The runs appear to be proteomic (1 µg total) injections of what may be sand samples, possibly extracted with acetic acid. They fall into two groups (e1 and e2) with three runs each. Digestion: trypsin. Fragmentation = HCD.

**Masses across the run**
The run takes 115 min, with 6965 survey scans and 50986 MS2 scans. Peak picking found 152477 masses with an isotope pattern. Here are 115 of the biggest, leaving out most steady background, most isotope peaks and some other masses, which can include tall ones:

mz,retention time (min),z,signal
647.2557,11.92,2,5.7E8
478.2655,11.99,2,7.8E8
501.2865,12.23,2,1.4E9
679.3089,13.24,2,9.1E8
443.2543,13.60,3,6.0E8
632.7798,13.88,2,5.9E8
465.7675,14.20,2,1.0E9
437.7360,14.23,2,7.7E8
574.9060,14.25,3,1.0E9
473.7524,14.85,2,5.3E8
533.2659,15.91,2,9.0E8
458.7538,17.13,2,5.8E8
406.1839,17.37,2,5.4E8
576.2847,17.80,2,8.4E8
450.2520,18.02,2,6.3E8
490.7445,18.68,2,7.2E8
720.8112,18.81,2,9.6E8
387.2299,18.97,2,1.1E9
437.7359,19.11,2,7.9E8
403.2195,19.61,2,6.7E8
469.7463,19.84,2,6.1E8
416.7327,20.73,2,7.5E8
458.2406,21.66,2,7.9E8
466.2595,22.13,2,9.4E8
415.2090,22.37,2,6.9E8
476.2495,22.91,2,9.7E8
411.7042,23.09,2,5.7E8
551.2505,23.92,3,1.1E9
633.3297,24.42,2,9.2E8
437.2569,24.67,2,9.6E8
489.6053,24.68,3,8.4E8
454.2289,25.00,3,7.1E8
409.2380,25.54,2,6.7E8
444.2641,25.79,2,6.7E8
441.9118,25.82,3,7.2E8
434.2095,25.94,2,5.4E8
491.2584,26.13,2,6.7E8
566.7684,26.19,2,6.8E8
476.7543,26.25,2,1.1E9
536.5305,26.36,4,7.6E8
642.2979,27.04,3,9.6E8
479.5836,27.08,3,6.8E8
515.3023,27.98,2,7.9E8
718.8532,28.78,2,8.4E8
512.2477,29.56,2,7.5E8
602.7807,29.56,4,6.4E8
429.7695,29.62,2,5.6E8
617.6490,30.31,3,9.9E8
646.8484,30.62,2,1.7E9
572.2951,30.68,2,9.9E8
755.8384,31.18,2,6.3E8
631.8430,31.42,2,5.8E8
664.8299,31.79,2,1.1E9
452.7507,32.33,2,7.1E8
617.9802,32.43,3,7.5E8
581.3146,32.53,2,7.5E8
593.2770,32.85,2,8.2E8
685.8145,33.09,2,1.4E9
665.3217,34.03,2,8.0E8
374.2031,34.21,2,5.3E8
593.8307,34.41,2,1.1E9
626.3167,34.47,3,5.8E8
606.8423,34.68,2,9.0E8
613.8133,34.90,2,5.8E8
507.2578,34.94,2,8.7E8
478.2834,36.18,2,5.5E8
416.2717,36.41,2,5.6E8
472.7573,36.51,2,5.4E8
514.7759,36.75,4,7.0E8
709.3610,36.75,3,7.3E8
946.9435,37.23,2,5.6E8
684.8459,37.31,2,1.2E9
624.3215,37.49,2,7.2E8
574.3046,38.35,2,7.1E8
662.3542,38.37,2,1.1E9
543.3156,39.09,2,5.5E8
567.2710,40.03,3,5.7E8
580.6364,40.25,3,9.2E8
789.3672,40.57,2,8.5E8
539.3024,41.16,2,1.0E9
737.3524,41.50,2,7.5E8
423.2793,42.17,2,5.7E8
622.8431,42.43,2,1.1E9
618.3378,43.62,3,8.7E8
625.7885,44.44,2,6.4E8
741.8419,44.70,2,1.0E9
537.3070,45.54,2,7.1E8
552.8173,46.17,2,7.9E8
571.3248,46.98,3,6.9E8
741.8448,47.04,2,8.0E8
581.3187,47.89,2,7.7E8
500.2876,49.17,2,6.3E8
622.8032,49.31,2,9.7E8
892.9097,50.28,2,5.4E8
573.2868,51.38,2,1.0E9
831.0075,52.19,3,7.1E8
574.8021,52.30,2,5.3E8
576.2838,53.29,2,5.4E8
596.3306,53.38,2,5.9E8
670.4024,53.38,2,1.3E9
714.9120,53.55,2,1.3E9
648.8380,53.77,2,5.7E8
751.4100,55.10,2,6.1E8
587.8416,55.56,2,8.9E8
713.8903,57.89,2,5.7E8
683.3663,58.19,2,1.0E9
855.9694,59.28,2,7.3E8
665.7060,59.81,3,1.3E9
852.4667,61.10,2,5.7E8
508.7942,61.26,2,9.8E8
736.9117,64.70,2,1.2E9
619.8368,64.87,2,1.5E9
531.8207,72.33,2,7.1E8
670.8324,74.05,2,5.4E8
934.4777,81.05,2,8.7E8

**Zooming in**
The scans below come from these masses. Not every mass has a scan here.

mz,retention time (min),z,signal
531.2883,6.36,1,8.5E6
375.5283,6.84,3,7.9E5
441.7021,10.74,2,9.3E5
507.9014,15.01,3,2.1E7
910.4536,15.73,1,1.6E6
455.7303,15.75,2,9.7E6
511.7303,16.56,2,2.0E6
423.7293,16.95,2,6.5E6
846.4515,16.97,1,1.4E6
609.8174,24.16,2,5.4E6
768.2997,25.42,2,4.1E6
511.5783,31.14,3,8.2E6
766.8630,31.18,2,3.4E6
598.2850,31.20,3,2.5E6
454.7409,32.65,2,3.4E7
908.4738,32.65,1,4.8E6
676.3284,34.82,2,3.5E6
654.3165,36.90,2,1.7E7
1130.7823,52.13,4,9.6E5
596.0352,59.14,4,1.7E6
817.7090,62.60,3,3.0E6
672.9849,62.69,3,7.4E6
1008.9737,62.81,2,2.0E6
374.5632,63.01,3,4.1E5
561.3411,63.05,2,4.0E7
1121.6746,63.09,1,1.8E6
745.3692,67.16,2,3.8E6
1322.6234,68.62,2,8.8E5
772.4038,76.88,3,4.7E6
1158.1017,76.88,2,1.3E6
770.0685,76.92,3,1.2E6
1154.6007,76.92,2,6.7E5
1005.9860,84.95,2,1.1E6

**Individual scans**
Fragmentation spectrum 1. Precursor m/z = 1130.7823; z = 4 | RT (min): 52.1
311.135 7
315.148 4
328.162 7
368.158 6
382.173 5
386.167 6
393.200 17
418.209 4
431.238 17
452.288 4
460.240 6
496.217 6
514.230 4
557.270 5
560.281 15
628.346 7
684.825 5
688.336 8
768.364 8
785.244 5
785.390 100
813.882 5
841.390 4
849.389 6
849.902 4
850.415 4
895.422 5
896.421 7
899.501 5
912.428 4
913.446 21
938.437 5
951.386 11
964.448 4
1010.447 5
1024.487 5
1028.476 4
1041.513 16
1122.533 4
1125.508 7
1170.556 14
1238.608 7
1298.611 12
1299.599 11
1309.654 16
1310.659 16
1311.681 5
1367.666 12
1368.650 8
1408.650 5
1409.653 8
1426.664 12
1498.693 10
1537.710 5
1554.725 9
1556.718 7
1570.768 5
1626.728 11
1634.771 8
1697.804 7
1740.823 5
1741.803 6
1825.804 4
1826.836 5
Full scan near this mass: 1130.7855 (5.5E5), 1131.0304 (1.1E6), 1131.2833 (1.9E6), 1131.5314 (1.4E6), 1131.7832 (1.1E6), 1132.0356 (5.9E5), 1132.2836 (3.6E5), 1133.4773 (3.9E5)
Assignment: AQAFWQQHQLEMQAQTQQAQAQAQWQQQEQQPQEQQR [99%]
Peak annotations: int. WQ = 315.148, int. QAQ = 328.162, int. QQE-H2O = 368.158, int. QQE = 386.167, y6^2 = 393.200, b4 = 418.209, y3 = 431.238, int. QQQE = 514.230, y4 = 560.281, y5 = 688.336, y6-NH3 = 768.364, y6 = 785.390, b13^2 = 813.882, b14^2 = 849.389, y7-NH3 = 896.421, y7 = 913.446, y8-NH3 = 1024.487, y8 = 1041.513, b9 = 1125.508, y9 = 1170.556, b10 = 1238.608, y10 = 1298.611, b11 = 1367.666, y11-H2O = 1408.650, y11-NH3 = 1409.653, y11 = 1426.664, b12 = 1498.693, y12-NH3 = 1537.710, y12 = 1554.725, b13 = 1626.728, b14 = 1697.804, y13 = 1740.823

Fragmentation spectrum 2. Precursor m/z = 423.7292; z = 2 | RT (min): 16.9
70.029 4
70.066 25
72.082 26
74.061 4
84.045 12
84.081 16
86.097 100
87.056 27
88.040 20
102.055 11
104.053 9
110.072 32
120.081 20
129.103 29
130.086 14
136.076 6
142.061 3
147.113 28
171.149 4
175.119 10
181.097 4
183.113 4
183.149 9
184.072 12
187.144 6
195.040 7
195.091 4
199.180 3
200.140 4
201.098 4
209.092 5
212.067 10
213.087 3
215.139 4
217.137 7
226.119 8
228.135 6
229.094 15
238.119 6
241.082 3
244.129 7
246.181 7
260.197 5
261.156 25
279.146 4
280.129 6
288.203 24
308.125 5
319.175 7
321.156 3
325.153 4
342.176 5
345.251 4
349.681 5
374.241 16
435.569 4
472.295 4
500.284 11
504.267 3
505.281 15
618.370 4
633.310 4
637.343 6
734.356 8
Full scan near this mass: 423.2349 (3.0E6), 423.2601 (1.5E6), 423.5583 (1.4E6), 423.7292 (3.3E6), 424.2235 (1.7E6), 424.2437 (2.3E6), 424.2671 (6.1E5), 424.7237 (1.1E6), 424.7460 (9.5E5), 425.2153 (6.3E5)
Assignment: NNLMINK [99%]
Peak annotations: immonium K-NH3 = 84.081, immonium L/I = 86.097, a1 = 87.056, immonium M = 104.053, y1-H2O = 129.103, y1-NH3 = 130.086, y1 = 147.113, a2 = 201.098, b2-NH3 = 212.067, b2 = 229.094, y2-NH3 = 244.129, y2 = 261.156, b3-NH3 = 325.153, b3 = 342.176, y3 = 374.241, y4 = 505.281, y5 = 618.370

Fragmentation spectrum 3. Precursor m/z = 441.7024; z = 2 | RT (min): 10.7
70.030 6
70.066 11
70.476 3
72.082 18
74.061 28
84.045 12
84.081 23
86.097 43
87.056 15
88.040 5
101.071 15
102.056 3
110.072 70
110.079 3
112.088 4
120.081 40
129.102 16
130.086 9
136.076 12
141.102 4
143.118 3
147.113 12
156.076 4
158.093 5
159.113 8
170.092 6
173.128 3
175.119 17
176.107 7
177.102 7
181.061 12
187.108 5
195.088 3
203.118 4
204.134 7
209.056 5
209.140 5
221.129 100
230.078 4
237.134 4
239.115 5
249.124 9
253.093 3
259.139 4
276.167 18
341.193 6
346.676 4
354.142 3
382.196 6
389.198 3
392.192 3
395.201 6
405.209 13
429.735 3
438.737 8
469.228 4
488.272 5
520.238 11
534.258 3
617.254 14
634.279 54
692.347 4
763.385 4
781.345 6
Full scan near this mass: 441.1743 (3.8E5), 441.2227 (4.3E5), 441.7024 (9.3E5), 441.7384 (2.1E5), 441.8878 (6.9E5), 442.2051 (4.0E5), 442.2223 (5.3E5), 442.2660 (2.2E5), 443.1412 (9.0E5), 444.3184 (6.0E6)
Assignment: TFNDETR [99%]
Peak annotations: a1 = 74.061, immonium E-H2O = 84.045, immonium N = 87.056, immonium D = 88.040, immonium E = 102.056, immonium R-NH3 = 112.088, immonium F = 120.081, y1-NH3 = 158.093, y1 = 175.119, a2 = 221.129, int. ND = 230.078, b2 = 249.124, y2-NH3 = 259.139, y2 = 276.167, y3 = 405.209, y4 = 520.238, y5-NH3 = 617.254, y5 = 634.279, y6 = 781.345

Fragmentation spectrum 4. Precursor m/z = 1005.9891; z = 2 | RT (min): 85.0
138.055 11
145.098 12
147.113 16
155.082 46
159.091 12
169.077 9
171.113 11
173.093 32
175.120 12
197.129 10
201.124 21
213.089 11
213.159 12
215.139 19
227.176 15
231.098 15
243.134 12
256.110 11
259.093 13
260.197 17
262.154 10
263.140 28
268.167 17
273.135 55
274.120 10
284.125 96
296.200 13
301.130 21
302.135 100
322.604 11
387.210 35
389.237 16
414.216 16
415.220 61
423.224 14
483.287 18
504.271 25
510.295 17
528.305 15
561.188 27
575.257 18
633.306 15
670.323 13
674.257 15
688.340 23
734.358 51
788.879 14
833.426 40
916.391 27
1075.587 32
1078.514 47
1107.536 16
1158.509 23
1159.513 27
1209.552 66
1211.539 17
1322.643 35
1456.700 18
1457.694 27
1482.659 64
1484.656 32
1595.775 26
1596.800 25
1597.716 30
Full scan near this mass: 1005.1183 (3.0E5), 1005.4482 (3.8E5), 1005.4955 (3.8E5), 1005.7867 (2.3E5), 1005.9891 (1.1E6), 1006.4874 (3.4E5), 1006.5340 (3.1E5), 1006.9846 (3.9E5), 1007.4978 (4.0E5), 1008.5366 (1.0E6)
Assignment: ATEILC(cam)LMNMVTEDELK with an M+1 precursor [99%]
Peak annotations: a2 = 145.098, y1 = 147.113, b2-H2O = 155.082, b2 = 173.093, int. VT = 201.124, int. TE-H2O = 213.089, int. EI-CO = 215.139, int. IL = 227.176, int. TE = 231.098, int. EI = 243.134, y2 = 260.197, int. LC(cam) = 274.120, b3-H2O = 284.125, b3 = 302.135, y3 = 389.237, b4 = 415.220, y4 = 504.271, b5-H2O = 510.295, b5 = 528.305, y5 = 633.306, b6-H2O = 670.323, b6 = 688.340, y6 = 734.358, y7 = 833.426, y9 = 1078.514, b10-H2O = 1159.513, y10 = 1209.552, y11 = 1322.643, y12 = 1482.659, y13 = 1595.775

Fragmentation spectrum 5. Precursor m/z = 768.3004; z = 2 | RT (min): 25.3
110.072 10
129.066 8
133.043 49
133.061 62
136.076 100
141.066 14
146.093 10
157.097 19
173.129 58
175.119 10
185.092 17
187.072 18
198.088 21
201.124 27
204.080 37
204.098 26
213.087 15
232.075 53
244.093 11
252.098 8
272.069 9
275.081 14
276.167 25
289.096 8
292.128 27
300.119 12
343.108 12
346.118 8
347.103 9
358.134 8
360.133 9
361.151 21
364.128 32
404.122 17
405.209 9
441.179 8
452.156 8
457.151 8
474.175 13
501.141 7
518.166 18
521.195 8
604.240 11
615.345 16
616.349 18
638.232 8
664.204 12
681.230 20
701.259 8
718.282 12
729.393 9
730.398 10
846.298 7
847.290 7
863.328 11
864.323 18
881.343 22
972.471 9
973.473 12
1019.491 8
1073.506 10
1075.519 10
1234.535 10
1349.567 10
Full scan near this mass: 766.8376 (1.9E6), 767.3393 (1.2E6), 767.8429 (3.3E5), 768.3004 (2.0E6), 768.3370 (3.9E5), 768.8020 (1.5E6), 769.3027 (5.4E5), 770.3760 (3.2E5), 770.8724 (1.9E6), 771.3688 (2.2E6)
Assignment: TVC(cam)NENYYQC(cam)AN [99%]
Peak annotations: immonium C(cam) = 133.043, y1 = 133.061, immonium Y = 136.076, a2 = 173.129, y2-NH3 = 187.072, b2 = 201.124, y2 = 204.098, y3-H2O = 346.118, y3-NH3 = 347.103, int. NEN = 358.134, int. QC(cam)A = 360.133, b3 = 361.151, y3 = 364.128, int. C(cam)NE = 404.122, int. NYY = 441.179, y4-H2O = 474.175, int. C(cam)NEN = 518.166, b5 = 604.240, b6-NH3 = 701.259, b6 = 718.282, b7-H2O = 863.328, b7-NH3 = 864.323, b7 = 881.343

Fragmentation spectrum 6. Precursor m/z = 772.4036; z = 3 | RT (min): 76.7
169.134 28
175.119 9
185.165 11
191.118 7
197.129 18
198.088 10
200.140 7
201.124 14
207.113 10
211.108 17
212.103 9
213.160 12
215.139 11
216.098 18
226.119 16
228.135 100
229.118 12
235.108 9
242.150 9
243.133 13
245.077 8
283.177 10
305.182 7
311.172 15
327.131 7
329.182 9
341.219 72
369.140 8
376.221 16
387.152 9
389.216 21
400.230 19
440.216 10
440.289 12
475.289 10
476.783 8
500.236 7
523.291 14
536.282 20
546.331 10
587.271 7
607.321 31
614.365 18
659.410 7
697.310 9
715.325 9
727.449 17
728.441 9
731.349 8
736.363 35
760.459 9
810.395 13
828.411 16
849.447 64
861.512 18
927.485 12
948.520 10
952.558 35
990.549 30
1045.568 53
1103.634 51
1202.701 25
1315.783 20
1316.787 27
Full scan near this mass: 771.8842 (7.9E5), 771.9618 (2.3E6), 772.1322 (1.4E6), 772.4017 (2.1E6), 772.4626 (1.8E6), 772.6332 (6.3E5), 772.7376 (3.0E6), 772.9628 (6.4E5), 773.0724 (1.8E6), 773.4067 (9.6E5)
Assignment: GGTLEEQIVQTNPVLEAFGNAK [99%]
Peak annotations: b3-H2O = 198.088, y2-H2O = 200.140, y2-NH3 = 201.124, b3 = 216.098, b4-H2O = 311.172, b4 = 329.182, int. EEQ-H2O = 369.140, int. EEQ = 387.152, y4 = 389.216, b5-H2O = 440.216, int. LEEQ = 500.236, y10^2 = 523.291, y5 = 536.282, b6 = 587.271, y6 = 607.321, b7-H2O = 697.310, b7 = 715.325, y7 = 736.363, b8-H2O = 810.395, b8 = 828.411, y8 = 849.447, b9 = 927.485, y9 = 948.520, y10 = 1045.568
Likely co-fragmented peptide: VQLVIETTLAVAGTK (2+), giving b2 = 228.135, y3 = 305.182, b3 = 341.219, y4 = 376.221, b4 = 440.289, y5 = 475.289, y7 = 659.410, y8 = 760.459, y10 = 990.549, y11 = 1103.634, y12 = 1202.701, y13 = 1315.783

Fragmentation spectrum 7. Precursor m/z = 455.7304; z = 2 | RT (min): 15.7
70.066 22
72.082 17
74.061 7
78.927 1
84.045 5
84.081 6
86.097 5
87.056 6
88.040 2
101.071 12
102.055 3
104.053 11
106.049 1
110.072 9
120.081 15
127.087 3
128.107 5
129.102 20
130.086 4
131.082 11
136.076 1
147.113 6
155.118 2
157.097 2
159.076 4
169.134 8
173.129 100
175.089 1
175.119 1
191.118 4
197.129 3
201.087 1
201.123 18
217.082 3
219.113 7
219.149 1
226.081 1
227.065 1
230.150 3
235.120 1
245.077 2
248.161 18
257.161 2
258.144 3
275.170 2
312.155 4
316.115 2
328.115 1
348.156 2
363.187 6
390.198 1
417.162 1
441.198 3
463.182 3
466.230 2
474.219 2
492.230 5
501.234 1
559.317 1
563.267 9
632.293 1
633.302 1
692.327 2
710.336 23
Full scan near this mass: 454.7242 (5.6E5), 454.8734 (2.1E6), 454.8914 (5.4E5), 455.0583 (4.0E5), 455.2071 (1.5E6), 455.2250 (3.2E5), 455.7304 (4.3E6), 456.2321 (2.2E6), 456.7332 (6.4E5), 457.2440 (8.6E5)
Assignment: TVFAEDTK [99%]
Peak annotations: immonium V = 72.082, a1 = 74.061, immonium E-H2O = 84.045, immonium K-NH3 = 84.081, immonium D = 88.040, immonium E = 102.055, immonium F = 120.081, y1-H2O = 129.102, y1-NH3 = 130.086, y1 = 147.113, a2 = 173.129, int. FA-CO = 191.118, int. AE = 201.087, b2 = 201.123, int. DT = 217.082, int. FA = 219.113, int. ED-H2O = 227.065, y2-H2O = 230.150, int. ED = 245.077, y2 = 248.161, int. AED = 316.115, int. FAE = 348.156, y3 = 363.187, int. AEDT = 417.162, int. FAED = 463.182, y4-H2O = 474.219, y4 = 492.230, y5 = 563.267, y6-H2O = 692.327, y6 = 710.336

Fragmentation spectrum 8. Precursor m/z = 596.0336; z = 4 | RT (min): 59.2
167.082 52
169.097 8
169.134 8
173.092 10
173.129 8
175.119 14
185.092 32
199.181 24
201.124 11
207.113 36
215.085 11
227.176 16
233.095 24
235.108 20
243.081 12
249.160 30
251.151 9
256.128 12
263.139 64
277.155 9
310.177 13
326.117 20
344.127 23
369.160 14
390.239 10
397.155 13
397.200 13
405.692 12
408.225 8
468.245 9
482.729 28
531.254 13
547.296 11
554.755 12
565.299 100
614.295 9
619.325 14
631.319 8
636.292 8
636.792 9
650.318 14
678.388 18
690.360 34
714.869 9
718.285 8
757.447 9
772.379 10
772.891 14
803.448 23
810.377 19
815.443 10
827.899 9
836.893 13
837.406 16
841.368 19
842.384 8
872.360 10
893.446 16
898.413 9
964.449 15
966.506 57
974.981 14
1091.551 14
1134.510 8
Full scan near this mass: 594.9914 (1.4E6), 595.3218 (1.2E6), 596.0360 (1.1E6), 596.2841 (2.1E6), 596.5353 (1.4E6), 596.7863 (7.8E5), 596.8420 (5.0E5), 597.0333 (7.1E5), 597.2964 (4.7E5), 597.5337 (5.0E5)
Assignment: EMTAYLEDHSIFEHLPASYK [99%]
Peak annotations: a2 = 233.095, b2-H2O = 243.081, int. PAS = 256.128, y2 = 310.177, b3-H2O = 344.127, y7^2 = 408.225, y4 = 468.245, y5-H2O = 547.296, y5 = 565.299, b11-H2O^2 = 636.792, y16^3 = 650.318, y6 = 678.388, y12^2 = 714.869, y13^2 = 772.379, y7 = 815.443, y14-H2O^2 = 827.899, y14^2 = 836.893, y15^2 = 893.446, y16^2 = 974.981, y9 = 1091.551

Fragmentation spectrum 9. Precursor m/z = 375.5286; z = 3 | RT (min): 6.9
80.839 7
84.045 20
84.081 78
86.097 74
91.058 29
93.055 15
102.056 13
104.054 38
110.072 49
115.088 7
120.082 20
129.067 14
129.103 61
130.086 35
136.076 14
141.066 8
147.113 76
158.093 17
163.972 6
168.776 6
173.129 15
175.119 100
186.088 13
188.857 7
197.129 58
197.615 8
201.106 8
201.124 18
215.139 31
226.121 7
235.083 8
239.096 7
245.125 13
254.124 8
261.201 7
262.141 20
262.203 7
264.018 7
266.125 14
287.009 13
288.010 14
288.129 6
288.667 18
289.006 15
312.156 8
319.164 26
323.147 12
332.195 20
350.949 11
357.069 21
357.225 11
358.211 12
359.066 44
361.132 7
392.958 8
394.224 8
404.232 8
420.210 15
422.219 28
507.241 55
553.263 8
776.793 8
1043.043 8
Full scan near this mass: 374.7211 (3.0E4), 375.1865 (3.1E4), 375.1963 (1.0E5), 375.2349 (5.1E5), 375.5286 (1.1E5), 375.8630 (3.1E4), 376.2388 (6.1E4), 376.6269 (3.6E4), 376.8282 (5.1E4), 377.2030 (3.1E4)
Assignment: none found

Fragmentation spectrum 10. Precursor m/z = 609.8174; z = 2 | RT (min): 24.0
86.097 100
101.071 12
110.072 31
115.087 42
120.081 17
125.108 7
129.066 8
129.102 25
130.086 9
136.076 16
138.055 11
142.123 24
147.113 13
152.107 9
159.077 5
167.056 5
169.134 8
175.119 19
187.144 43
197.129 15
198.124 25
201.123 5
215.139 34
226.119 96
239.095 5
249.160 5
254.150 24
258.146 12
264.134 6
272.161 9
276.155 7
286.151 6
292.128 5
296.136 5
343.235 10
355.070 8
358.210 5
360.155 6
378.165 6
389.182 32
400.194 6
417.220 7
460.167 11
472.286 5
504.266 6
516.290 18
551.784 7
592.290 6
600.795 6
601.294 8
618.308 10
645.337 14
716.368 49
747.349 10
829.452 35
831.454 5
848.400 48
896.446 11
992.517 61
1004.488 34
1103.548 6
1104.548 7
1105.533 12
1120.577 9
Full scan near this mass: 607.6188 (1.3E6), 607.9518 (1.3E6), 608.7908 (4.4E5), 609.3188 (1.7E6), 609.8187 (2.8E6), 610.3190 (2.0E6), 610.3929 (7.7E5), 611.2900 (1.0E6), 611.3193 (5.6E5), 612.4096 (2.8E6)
Assignment: LTGVTENDIEK [99%]
Peak annotations: immonium L/I = 86.097, y1-H2O = 129.102, y1-NH3 = 130.086, y1 = 147.113, a2 = 187.144, b2-H2O = 197.129, b2 = 215.139, b3-H2O = 254.150, y2-H2O = 258.146, b3 = 272.161, y2 = 276.155, int. TEND = 460.167, y4 = 504.266, prec-NH3^2 = 601.294, y5 = 618.308, y6 = 747.349, y7 = 848.400, y9 = 1004.488, y10 = 1105.533

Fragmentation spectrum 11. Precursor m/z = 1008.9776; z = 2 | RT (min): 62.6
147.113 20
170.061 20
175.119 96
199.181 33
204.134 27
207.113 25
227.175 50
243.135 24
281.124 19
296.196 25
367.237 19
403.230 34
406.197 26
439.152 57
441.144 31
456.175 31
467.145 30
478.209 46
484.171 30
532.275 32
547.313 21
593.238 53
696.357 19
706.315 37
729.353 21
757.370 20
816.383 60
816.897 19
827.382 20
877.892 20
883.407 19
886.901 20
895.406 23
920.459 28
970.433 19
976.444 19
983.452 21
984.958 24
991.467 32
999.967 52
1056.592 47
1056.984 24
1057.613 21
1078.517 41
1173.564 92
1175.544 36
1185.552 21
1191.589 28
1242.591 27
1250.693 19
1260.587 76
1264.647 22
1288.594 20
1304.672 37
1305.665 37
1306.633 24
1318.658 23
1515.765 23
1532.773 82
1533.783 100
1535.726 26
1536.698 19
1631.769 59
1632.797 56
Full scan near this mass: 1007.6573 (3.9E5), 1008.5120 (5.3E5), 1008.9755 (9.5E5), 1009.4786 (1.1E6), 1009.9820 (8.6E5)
Assignment: WPMTQLSPQEIIDC(cam)NGK [90%]
Peak annotations: y1 = 147.113, y2 = 204.134, y4 = 478.209, y5 = 593.238, int. PQEIID = 696.357, y6 = 706.315, b6 = 757.370, b7-NH3 = 827.382, prec-H2O^2 = 999.967, y10 = 1173.564, y11-H2O = 1242.591, y11 = 1260.587

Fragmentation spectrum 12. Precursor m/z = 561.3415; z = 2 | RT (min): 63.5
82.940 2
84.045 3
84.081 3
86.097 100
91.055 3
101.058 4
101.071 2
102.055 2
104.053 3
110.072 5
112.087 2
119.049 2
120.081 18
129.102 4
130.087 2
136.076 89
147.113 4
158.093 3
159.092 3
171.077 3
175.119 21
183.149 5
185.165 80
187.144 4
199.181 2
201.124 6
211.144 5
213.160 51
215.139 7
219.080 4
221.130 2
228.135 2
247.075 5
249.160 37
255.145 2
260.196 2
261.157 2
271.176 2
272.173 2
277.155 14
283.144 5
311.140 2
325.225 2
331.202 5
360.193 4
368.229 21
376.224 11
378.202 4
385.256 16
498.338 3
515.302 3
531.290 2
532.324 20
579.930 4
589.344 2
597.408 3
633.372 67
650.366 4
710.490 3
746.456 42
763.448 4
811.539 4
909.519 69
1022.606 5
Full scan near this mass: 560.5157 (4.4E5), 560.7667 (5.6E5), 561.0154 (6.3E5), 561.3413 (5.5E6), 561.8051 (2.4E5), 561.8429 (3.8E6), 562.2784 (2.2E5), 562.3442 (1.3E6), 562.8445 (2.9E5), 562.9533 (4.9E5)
Assignment: VLYITFPIR [99%]
Peak annotations: immonium L/I = 86.097, immonium R-NH3 = 112.087, immonium F = 120.081, immonium Y = 136.076, y1-NH3 = 158.093, y1 = 175.119, int. PI-CO = 183.149, a2 = 185.165, int. IT-CO = 187.144, int. PI = 211.144, b2 = 213.160, int. IT = 215.139, int. LY-CO = 249.160, y2-NH3 = 271.176, int. LY = 277.155, int. YIT-H2O = 360.193, y3-NH3 = 368.229, b3 = 376.224, int. YIT = 378.202, y3 = 385.256, y4-NH3 = 515.302, y4 = 532.324, y5 = 633.372, y6 = 746.456, y7 = 909.519, y8 = 1022.606

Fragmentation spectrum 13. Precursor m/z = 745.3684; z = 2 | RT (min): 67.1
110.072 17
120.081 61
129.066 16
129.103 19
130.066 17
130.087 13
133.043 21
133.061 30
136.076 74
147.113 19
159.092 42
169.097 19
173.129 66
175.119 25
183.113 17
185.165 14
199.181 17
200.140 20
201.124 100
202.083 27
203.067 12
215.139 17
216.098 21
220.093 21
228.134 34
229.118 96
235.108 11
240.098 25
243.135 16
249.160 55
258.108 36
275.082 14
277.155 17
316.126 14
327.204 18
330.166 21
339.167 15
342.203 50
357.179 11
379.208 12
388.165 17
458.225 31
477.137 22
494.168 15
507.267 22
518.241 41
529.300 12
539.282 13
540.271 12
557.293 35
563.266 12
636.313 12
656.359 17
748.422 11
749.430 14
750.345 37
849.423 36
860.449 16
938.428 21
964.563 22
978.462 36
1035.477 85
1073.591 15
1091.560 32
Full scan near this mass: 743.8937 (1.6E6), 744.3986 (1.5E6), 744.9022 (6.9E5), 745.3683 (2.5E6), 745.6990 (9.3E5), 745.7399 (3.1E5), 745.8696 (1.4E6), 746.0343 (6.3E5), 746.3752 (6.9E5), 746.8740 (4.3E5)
Assignment: SLEQVVLNLC(cam)NSN [99%]
Peak annotations: immonium C(cam) = 133.043, y1 = 133.061, a2 = 173.129, b2-H2O = 183.113, b2 = 201.124, y2-H2O = 202.083, y2-NH3 = 203.067, y2 = 220.093, y3-H2O = 316.126, int. QVV = 327.204, b3 = 330.166, int. EQV-H2O = 339.167, int. EQV = 357.179, int. NLC(cam) = 388.165, b4 = 458.225, y4-NH3 = 477.137, y4 = 494.168, a5 = 529.300, b5-H2O = 539.282, b5-NH3 = 540.271, b5 = 557.293, b6 = 656.359

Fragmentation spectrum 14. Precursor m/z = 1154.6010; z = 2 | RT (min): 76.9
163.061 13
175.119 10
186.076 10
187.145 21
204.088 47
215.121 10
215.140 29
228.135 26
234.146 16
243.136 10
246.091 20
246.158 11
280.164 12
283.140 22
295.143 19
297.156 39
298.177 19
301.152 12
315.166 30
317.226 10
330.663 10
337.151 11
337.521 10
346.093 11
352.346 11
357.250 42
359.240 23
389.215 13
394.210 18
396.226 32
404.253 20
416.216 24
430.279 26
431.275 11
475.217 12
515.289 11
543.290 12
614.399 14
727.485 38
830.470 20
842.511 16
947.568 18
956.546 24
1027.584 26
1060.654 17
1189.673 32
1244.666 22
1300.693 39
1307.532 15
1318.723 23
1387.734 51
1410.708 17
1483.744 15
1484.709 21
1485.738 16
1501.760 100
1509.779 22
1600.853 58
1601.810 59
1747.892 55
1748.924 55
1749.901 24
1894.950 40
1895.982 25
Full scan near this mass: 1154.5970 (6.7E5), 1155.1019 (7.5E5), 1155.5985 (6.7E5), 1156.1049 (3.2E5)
Assignment: LNSVFFVNSGSEANDLALALAR [99%]
Peak annotations: y1 = 175.119, b2 = 228.135, y2 = 246.158, int. NSV-H2O = 283.140, int. FF = 295.143, b3-H2O = 297.156, int. NSV = 301.152, b3 = 315.166, y3 = 359.240, int. VFF = 394.210, b4-H2O = 396.226, y4 = 430.279, b5-H2O = 543.290, y6 = 614.399, y7 = 727.485, y8 = 842.511, y9 = 956.546, y10 = 1027.584, y13 = 1300.693, y14 = 1387.734, y15-H2O = 1483.744, y15-NH3 = 1484.709, y15 = 1501.760, y16 = 1600.853, y17 = 1747.892, y18 = 1894.950

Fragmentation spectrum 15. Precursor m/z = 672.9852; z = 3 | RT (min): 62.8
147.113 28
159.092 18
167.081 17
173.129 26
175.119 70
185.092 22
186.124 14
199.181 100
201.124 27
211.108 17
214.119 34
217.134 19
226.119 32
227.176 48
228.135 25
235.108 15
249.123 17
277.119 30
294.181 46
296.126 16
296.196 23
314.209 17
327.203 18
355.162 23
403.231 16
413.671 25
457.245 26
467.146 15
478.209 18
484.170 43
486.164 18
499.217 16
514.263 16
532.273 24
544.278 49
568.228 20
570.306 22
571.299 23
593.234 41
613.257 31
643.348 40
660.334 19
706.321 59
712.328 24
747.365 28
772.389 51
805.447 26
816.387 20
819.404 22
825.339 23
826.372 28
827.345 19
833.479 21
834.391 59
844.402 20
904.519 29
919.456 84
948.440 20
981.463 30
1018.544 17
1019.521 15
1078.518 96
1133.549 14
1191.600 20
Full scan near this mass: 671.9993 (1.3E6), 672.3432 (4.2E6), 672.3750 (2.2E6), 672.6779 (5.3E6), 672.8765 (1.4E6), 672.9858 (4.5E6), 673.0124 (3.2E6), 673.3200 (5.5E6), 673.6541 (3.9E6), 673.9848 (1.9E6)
Same neutral mass as scan 11, at another charge and at about the same time. The peaks in common include that scan's y1, y4, y5 and y6.
Assignment: WPMTQLSPQEIIDC(cam)NGK [90%]
Peak annotations: y1 = 147.113, immonium W = 159.092, y2-H2O = 186.124, y4 = 478.209, y5 = 593.234, y6 = 706.321, y7 = 819.404, b7 = 844.402, y8 = 948.440
Likely co-fragmented peptide: IISAPSEGGANVFEVSYFK (3+), giving b2 = 227.176, y2 = 294.181, b3 = 314.209, y3 = 457.245, y4 = 544.278, y5 = 643.348, y6 = 772.389, y7 = 919.456

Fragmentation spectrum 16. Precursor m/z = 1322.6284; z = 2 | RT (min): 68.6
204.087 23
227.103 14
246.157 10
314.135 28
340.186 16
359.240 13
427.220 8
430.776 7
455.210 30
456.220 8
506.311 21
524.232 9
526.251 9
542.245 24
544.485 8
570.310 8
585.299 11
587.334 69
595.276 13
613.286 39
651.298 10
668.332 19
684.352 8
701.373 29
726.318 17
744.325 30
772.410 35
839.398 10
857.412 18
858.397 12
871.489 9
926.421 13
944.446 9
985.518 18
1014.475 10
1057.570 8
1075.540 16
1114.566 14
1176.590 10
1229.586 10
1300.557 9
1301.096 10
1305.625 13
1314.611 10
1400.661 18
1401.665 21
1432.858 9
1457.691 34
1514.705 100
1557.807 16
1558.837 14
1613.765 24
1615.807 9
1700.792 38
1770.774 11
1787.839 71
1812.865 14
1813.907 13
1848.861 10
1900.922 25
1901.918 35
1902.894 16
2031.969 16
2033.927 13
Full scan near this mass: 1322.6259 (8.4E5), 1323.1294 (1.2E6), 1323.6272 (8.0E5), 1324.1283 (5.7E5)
Assignment: SPELDAMLSSVGGGNDENVANPMLAR [99%]
Peak annotations: int. PE = 227.103, y2 = 246.157, b3 = 314.135, int. PEL = 340.186, y3 = 359.240, b4 = 427.220, b5-H2O = 524.232, int. PELDA = 526.251, b5 = 542.245, y5-NH3 = 570.310, y5 = 587.334, b6-H2O = 595.276, b6 = 613.286, y6-NH3 = 684.352, y6 = 701.373, b7-H2O = 726.318, b7 = 744.325, y7 = 772.410, b8-H2O = 839.398, b8 = 857.412, y8 = 871.489, b9-H2O = 926.421, b9 = 944.446, y9 = 985.518, y10 = 1114.566, y11 = 1229.586, y13 = 1400.661, y13 M+1 = 1401.665, y14 = 1457.691, y15 = 1514.705, y16 = 1613.765, y17 = 1700.792, y18-NH3 = 1770.774, y18 = 1787.839, y19 = 1900.922, y19 M+1 = 1901.918, y20 = 2031.969

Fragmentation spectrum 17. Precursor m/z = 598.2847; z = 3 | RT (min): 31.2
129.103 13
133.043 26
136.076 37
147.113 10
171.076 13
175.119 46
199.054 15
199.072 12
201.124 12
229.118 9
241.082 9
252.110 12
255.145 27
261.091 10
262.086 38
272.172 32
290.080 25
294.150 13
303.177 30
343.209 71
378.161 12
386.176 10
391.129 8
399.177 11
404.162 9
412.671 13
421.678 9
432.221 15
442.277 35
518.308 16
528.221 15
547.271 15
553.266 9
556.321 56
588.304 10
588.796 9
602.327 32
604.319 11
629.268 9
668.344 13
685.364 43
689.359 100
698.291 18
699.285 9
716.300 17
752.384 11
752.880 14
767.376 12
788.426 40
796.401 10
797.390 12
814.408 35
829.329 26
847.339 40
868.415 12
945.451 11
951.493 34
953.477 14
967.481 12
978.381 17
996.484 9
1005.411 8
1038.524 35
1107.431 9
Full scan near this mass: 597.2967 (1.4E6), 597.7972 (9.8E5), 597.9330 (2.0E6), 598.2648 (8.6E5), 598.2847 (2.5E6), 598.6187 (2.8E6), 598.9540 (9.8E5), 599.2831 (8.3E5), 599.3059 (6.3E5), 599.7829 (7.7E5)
Assignment: C(cam)ETLNHSYVSGLEQR [99%]
Peak annotations: a1 = 133.043, immonium Y = 136.076, y1 = 175.119, int. NH = 252.110, a2 = 262.086, b2 = 290.080, y2 = 303.177, b6^2 = 378.161, b3 = 391.129, b7-H2O^2 = 412.671, b7^2 = 421.678, y3 = 432.221, y5 = 602.327, y6 = 689.359, y13^2 = 752.384, y13^2 M+1 = 752.880, y7 = 788.426, y8 = 951.493, b8 = 1005.411, y9 = 1038.524
Likely co-fragmented peptide: FGGHETSMMEENVAPR (3+), giving y2 = 272.172, y3 = 343.209, b4 = 399.177, y4 = 442.277, b5 = 528.221, y5 = 556.321, b6 = 629.268, y6 = 685.364, b7 = 716.300, y7 = 814.408, b8 = 847.339, y8 = 945.451, b9 = 978.381, b10 = 1107.431

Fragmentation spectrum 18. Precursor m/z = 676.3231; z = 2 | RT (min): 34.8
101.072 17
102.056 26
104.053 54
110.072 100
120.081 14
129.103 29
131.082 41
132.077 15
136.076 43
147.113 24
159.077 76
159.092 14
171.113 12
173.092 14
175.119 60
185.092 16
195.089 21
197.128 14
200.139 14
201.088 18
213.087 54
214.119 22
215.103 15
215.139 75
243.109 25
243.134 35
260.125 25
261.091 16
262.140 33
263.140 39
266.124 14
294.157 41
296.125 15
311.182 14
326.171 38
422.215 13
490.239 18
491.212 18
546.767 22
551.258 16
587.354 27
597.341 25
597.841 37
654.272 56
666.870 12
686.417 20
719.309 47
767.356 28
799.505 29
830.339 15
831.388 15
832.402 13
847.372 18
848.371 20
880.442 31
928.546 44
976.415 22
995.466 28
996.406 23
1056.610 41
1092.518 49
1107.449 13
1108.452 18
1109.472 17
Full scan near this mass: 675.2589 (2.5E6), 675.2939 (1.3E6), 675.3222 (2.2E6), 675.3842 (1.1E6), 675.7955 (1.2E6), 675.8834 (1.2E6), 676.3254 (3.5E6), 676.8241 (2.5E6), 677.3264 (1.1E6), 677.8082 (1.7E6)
Assignment: SATPDLLYNDDK [99%]
Peak annotations: y1-H2O = 129.103, a2 = 131.082, immonium Y = 136.076, y1 = 147.113, b2 = 159.077, b3 = 260.125, y2 = 262.140, int. PDL = 326.171, y4 = 491.212, y9^2 = 546.767, y5 = 654.272, y6 = 767.356, y7 = 880.442, y8 = 995.466, y9 = 1092.518
Likely co-fragmented peptide: ELMEQGGDWER (2+), giving y1 = 175.119, b2 = 243.134, y3 = 490.239, y6 = 719.309, y7 = 847.372, y8 = 976.415, y9 = 1107.449

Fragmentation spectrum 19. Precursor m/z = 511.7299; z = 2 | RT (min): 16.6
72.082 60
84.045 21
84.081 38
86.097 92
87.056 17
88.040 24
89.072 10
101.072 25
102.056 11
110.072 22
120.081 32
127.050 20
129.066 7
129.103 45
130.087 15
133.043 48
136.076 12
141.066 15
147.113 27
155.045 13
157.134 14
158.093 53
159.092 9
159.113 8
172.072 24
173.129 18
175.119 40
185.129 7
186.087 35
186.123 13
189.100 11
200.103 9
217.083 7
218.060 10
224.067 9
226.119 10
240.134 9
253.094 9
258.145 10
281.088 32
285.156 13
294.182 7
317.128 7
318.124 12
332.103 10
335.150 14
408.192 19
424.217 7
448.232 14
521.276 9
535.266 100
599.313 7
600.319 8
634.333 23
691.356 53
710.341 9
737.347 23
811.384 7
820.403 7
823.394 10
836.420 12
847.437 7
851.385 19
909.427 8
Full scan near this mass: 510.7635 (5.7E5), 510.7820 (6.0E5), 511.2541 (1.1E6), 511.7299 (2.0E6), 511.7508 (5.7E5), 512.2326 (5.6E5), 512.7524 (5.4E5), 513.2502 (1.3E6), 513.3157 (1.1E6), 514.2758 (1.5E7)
Assignment: GNC(cam)GVSLC(cam)R [99%]
Peak annotations: immonium V = 72.082, immonium L/I = 86.097, immonium N = 87.056, immonium C(cam) = 133.043, b2-NH3 = 155.045, y1-NH3 = 158.093, b2 = 172.072, y1 = 175.119, int. C(cam)G = 218.060, int. C(cam)GV = 317.128, y2-NH3 = 318.124, b3 = 332.103, y2 = 335.150, y3 = 448.232, y4 = 535.266, y5 = 634.333, y6 = 691.356, y7 = 851.385

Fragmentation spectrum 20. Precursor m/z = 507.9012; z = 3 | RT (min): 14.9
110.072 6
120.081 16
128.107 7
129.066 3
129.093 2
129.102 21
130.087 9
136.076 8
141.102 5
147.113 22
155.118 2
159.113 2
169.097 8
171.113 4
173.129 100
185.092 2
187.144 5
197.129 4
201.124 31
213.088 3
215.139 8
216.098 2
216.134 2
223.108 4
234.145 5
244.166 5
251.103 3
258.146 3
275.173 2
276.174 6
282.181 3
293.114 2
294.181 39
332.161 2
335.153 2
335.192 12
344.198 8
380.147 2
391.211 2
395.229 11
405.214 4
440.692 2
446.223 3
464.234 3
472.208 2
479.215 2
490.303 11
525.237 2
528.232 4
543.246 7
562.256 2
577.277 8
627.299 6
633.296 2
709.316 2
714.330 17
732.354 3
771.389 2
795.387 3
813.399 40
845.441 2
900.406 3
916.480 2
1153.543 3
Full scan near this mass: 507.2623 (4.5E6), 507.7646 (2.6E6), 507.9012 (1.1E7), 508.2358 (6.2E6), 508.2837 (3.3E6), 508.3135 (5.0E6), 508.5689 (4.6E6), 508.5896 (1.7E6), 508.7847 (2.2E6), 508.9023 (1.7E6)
Assignment: PPNESPSNGVAHC(cam)R [65%]; else RSTSSSSDTMSTFK [5%]
Another sequence also explains some of the peaks.
Peak annotations (top candidate): immonium H = 110.072, y2 = 335.153, y3 = 472.208, b5 = 525.237, y4 = 543.246, b7 = 709.316, y8 = 900.406

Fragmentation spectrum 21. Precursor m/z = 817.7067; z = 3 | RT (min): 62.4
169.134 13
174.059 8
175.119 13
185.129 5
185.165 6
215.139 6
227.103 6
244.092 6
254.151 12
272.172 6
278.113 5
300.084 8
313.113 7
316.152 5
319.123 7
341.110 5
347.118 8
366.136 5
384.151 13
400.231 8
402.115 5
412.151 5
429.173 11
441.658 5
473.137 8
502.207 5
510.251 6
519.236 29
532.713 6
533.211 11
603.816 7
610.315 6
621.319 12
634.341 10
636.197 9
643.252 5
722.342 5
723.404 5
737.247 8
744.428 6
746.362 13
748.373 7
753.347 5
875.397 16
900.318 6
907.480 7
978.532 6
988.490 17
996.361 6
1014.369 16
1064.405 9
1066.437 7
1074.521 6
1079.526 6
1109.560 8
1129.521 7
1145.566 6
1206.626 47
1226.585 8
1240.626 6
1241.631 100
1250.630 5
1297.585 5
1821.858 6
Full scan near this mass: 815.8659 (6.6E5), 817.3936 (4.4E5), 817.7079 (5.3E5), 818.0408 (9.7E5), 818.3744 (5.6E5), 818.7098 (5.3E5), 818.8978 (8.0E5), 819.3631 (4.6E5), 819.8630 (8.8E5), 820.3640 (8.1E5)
Assignment: C(cam)WSSDTYNPVPGVIENIPSC(cam)R [99%]
Peak annotations: y1 = 175.119, int. EN = 244.092, int. VPG = 254.151, int. YN = 278.113, a2 = 319.123, b2 = 347.118, y4-NH3 = 502.207, y4 = 519.236, y11^2 = 621.319, b6 = 737.247, y6 = 746.362, y7 = 875.397, b7 = 900.318, y8 = 988.490, b8-H2O = 996.361, b8 = 1014.369, y11 = 1241.631

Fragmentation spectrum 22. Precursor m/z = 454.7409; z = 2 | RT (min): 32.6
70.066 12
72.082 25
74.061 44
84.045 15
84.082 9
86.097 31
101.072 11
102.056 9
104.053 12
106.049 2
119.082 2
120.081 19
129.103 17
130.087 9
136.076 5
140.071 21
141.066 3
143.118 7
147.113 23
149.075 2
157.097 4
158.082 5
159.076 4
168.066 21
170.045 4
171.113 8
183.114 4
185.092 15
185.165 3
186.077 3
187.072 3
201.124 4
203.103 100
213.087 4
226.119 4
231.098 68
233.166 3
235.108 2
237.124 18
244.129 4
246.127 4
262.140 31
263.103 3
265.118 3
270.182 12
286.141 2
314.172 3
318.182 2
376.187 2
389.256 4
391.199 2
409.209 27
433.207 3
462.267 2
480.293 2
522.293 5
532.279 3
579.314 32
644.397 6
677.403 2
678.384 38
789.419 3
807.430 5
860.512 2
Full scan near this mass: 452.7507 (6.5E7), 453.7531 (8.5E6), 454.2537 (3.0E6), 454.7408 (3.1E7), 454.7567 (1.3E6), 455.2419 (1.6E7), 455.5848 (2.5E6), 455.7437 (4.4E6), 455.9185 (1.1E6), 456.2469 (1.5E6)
Assignment: TEVGLFDK [99%]
Peak annotations: immonium V = 72.082, a1 = 74.061, immonium E-H2O = 84.045, immonium K-NH3 = 84.082, immonium L/I = 86.097, immonium E = 102.056, immonium F = 120.081, y1-H2O = 129.103, y1-NH3 = 130.087, int. GL-CO = 143.118, y1 = 147.113, int. VG = 157.097, int. GL = 171.113, a2 = 203.103, b2-H2O = 213.087, b2 = 231.098, int. FD-CO = 235.108, y2-H2O = 244.129, y2 = 262.140, int. FD = 263.103, int. VGL = 270.182, int. EVG = 286.141, int. GLF = 318.182, int. LFD = 376.187, y3-H2O = 391.199, y3 = 409.209, int. GLFD = 433.207, y4 = 522.293, y5 = 579.314, y6 = 678.384, y7-H2O = 789.419, y7 = 807.430

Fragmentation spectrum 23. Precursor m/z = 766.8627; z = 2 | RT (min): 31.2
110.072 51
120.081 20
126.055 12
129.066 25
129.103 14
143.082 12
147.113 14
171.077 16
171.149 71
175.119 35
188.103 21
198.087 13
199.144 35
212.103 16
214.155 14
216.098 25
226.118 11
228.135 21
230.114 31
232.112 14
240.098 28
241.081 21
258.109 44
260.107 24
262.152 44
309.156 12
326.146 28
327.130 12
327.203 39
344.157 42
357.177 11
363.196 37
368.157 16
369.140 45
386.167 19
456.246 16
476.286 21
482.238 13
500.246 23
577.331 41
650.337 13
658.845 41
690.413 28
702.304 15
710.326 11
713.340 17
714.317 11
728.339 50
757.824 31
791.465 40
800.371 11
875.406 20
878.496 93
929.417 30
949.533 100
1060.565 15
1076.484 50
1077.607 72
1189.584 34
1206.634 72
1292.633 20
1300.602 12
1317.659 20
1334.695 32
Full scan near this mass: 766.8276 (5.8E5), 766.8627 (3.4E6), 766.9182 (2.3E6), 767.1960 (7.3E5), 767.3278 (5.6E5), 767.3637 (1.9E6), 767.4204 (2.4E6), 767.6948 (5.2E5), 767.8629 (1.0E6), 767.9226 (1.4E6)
Assignment: NTQIFSNPMHTDK [99%]
Peak annotations: immonium H = 110.072, immonium F = 120.081, y1-H2O = 129.103, y1 = 147.113, a2 = 188.103, b2-H2O = 198.087, b2 = 216.098, b3-H2O = 326.146, b3-NH3 = 327.130, b3 = 344.157, y4-H2O = 482.238, y4 = 500.246, y6-H2O = 710.326, y6 = 728.339, y8 = 929.417, y9 = 1076.484, y11-NH3 = 1300.602
Likely co-fragmented peptide: VVQEQASTLTLTSR (2+), giving y1 = 175.119, b2 = 199.144, y2 = 262.152, b3 = 327.203, b4 = 456.246, y4 = 476.286, y5 = 577.331, y6 = 690.413, y7 = 791.465, y8 = 878.496, y9 = 949.533, y11 = 1206.634, y12 = 1334.695

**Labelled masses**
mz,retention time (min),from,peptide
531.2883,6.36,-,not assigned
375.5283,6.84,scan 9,not assigned
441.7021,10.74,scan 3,TFNDETR
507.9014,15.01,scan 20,PPNESPSNGVAHC(cam)R (uncertain)
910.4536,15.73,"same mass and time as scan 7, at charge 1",TVFAEDTK
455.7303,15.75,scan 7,TVFAEDTK
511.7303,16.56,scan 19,GNC(cam)GVSLC(cam)R
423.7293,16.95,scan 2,NNLMINK
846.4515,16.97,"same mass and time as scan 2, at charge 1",NNLMINK
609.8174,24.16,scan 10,LTGVTENDIEK
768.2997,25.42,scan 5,TVC(cam)NENYYQC(cam)AN
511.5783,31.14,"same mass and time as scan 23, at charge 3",NTQIFSNPMHTDK
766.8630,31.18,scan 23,NTQIFSNPMHTDK
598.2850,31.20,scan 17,C(cam)ETLNHSYVSGLEQR
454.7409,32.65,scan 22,TEVGLFDK
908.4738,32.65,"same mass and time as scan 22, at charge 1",TEVGLFDK
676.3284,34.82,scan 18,SATPDLLYNDDK
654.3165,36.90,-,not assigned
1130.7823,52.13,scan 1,AQAFWQQHQLEMQAQTQQAQAQAQWQQQEQQPQEQQR
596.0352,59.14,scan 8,EMTAYLEDHSIFEHLPASYK
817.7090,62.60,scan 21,C(cam)WSSDTYNPVPGVIENIPSC(cam)R
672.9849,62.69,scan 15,WPMTQLSPQEIIDC(cam)NGK
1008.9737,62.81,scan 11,WPMTQLSPQEIIDC(cam)NGK
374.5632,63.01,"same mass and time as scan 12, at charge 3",VLYITFPIR
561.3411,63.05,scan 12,VLYITFPIR
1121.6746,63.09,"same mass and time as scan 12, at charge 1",VLYITFPIR
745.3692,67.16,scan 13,SLEQVVLNLC(cam)NSN
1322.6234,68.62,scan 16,SPELDAMLSSVGGGNDENVANPMLAR
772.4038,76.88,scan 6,GGTLEEQIVQTNPVLEAFGNAK
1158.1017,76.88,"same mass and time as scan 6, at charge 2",GGTLEEQIVQTNPVLEAFGNAK
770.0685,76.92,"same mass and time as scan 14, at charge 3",LNSVFFVNSGSEANDLALALAR
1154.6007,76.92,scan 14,LNSVFFVNSGSEANDLALALAR
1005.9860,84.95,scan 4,ATEILC(cam)LMNMVTEDELK with an M+1 precursor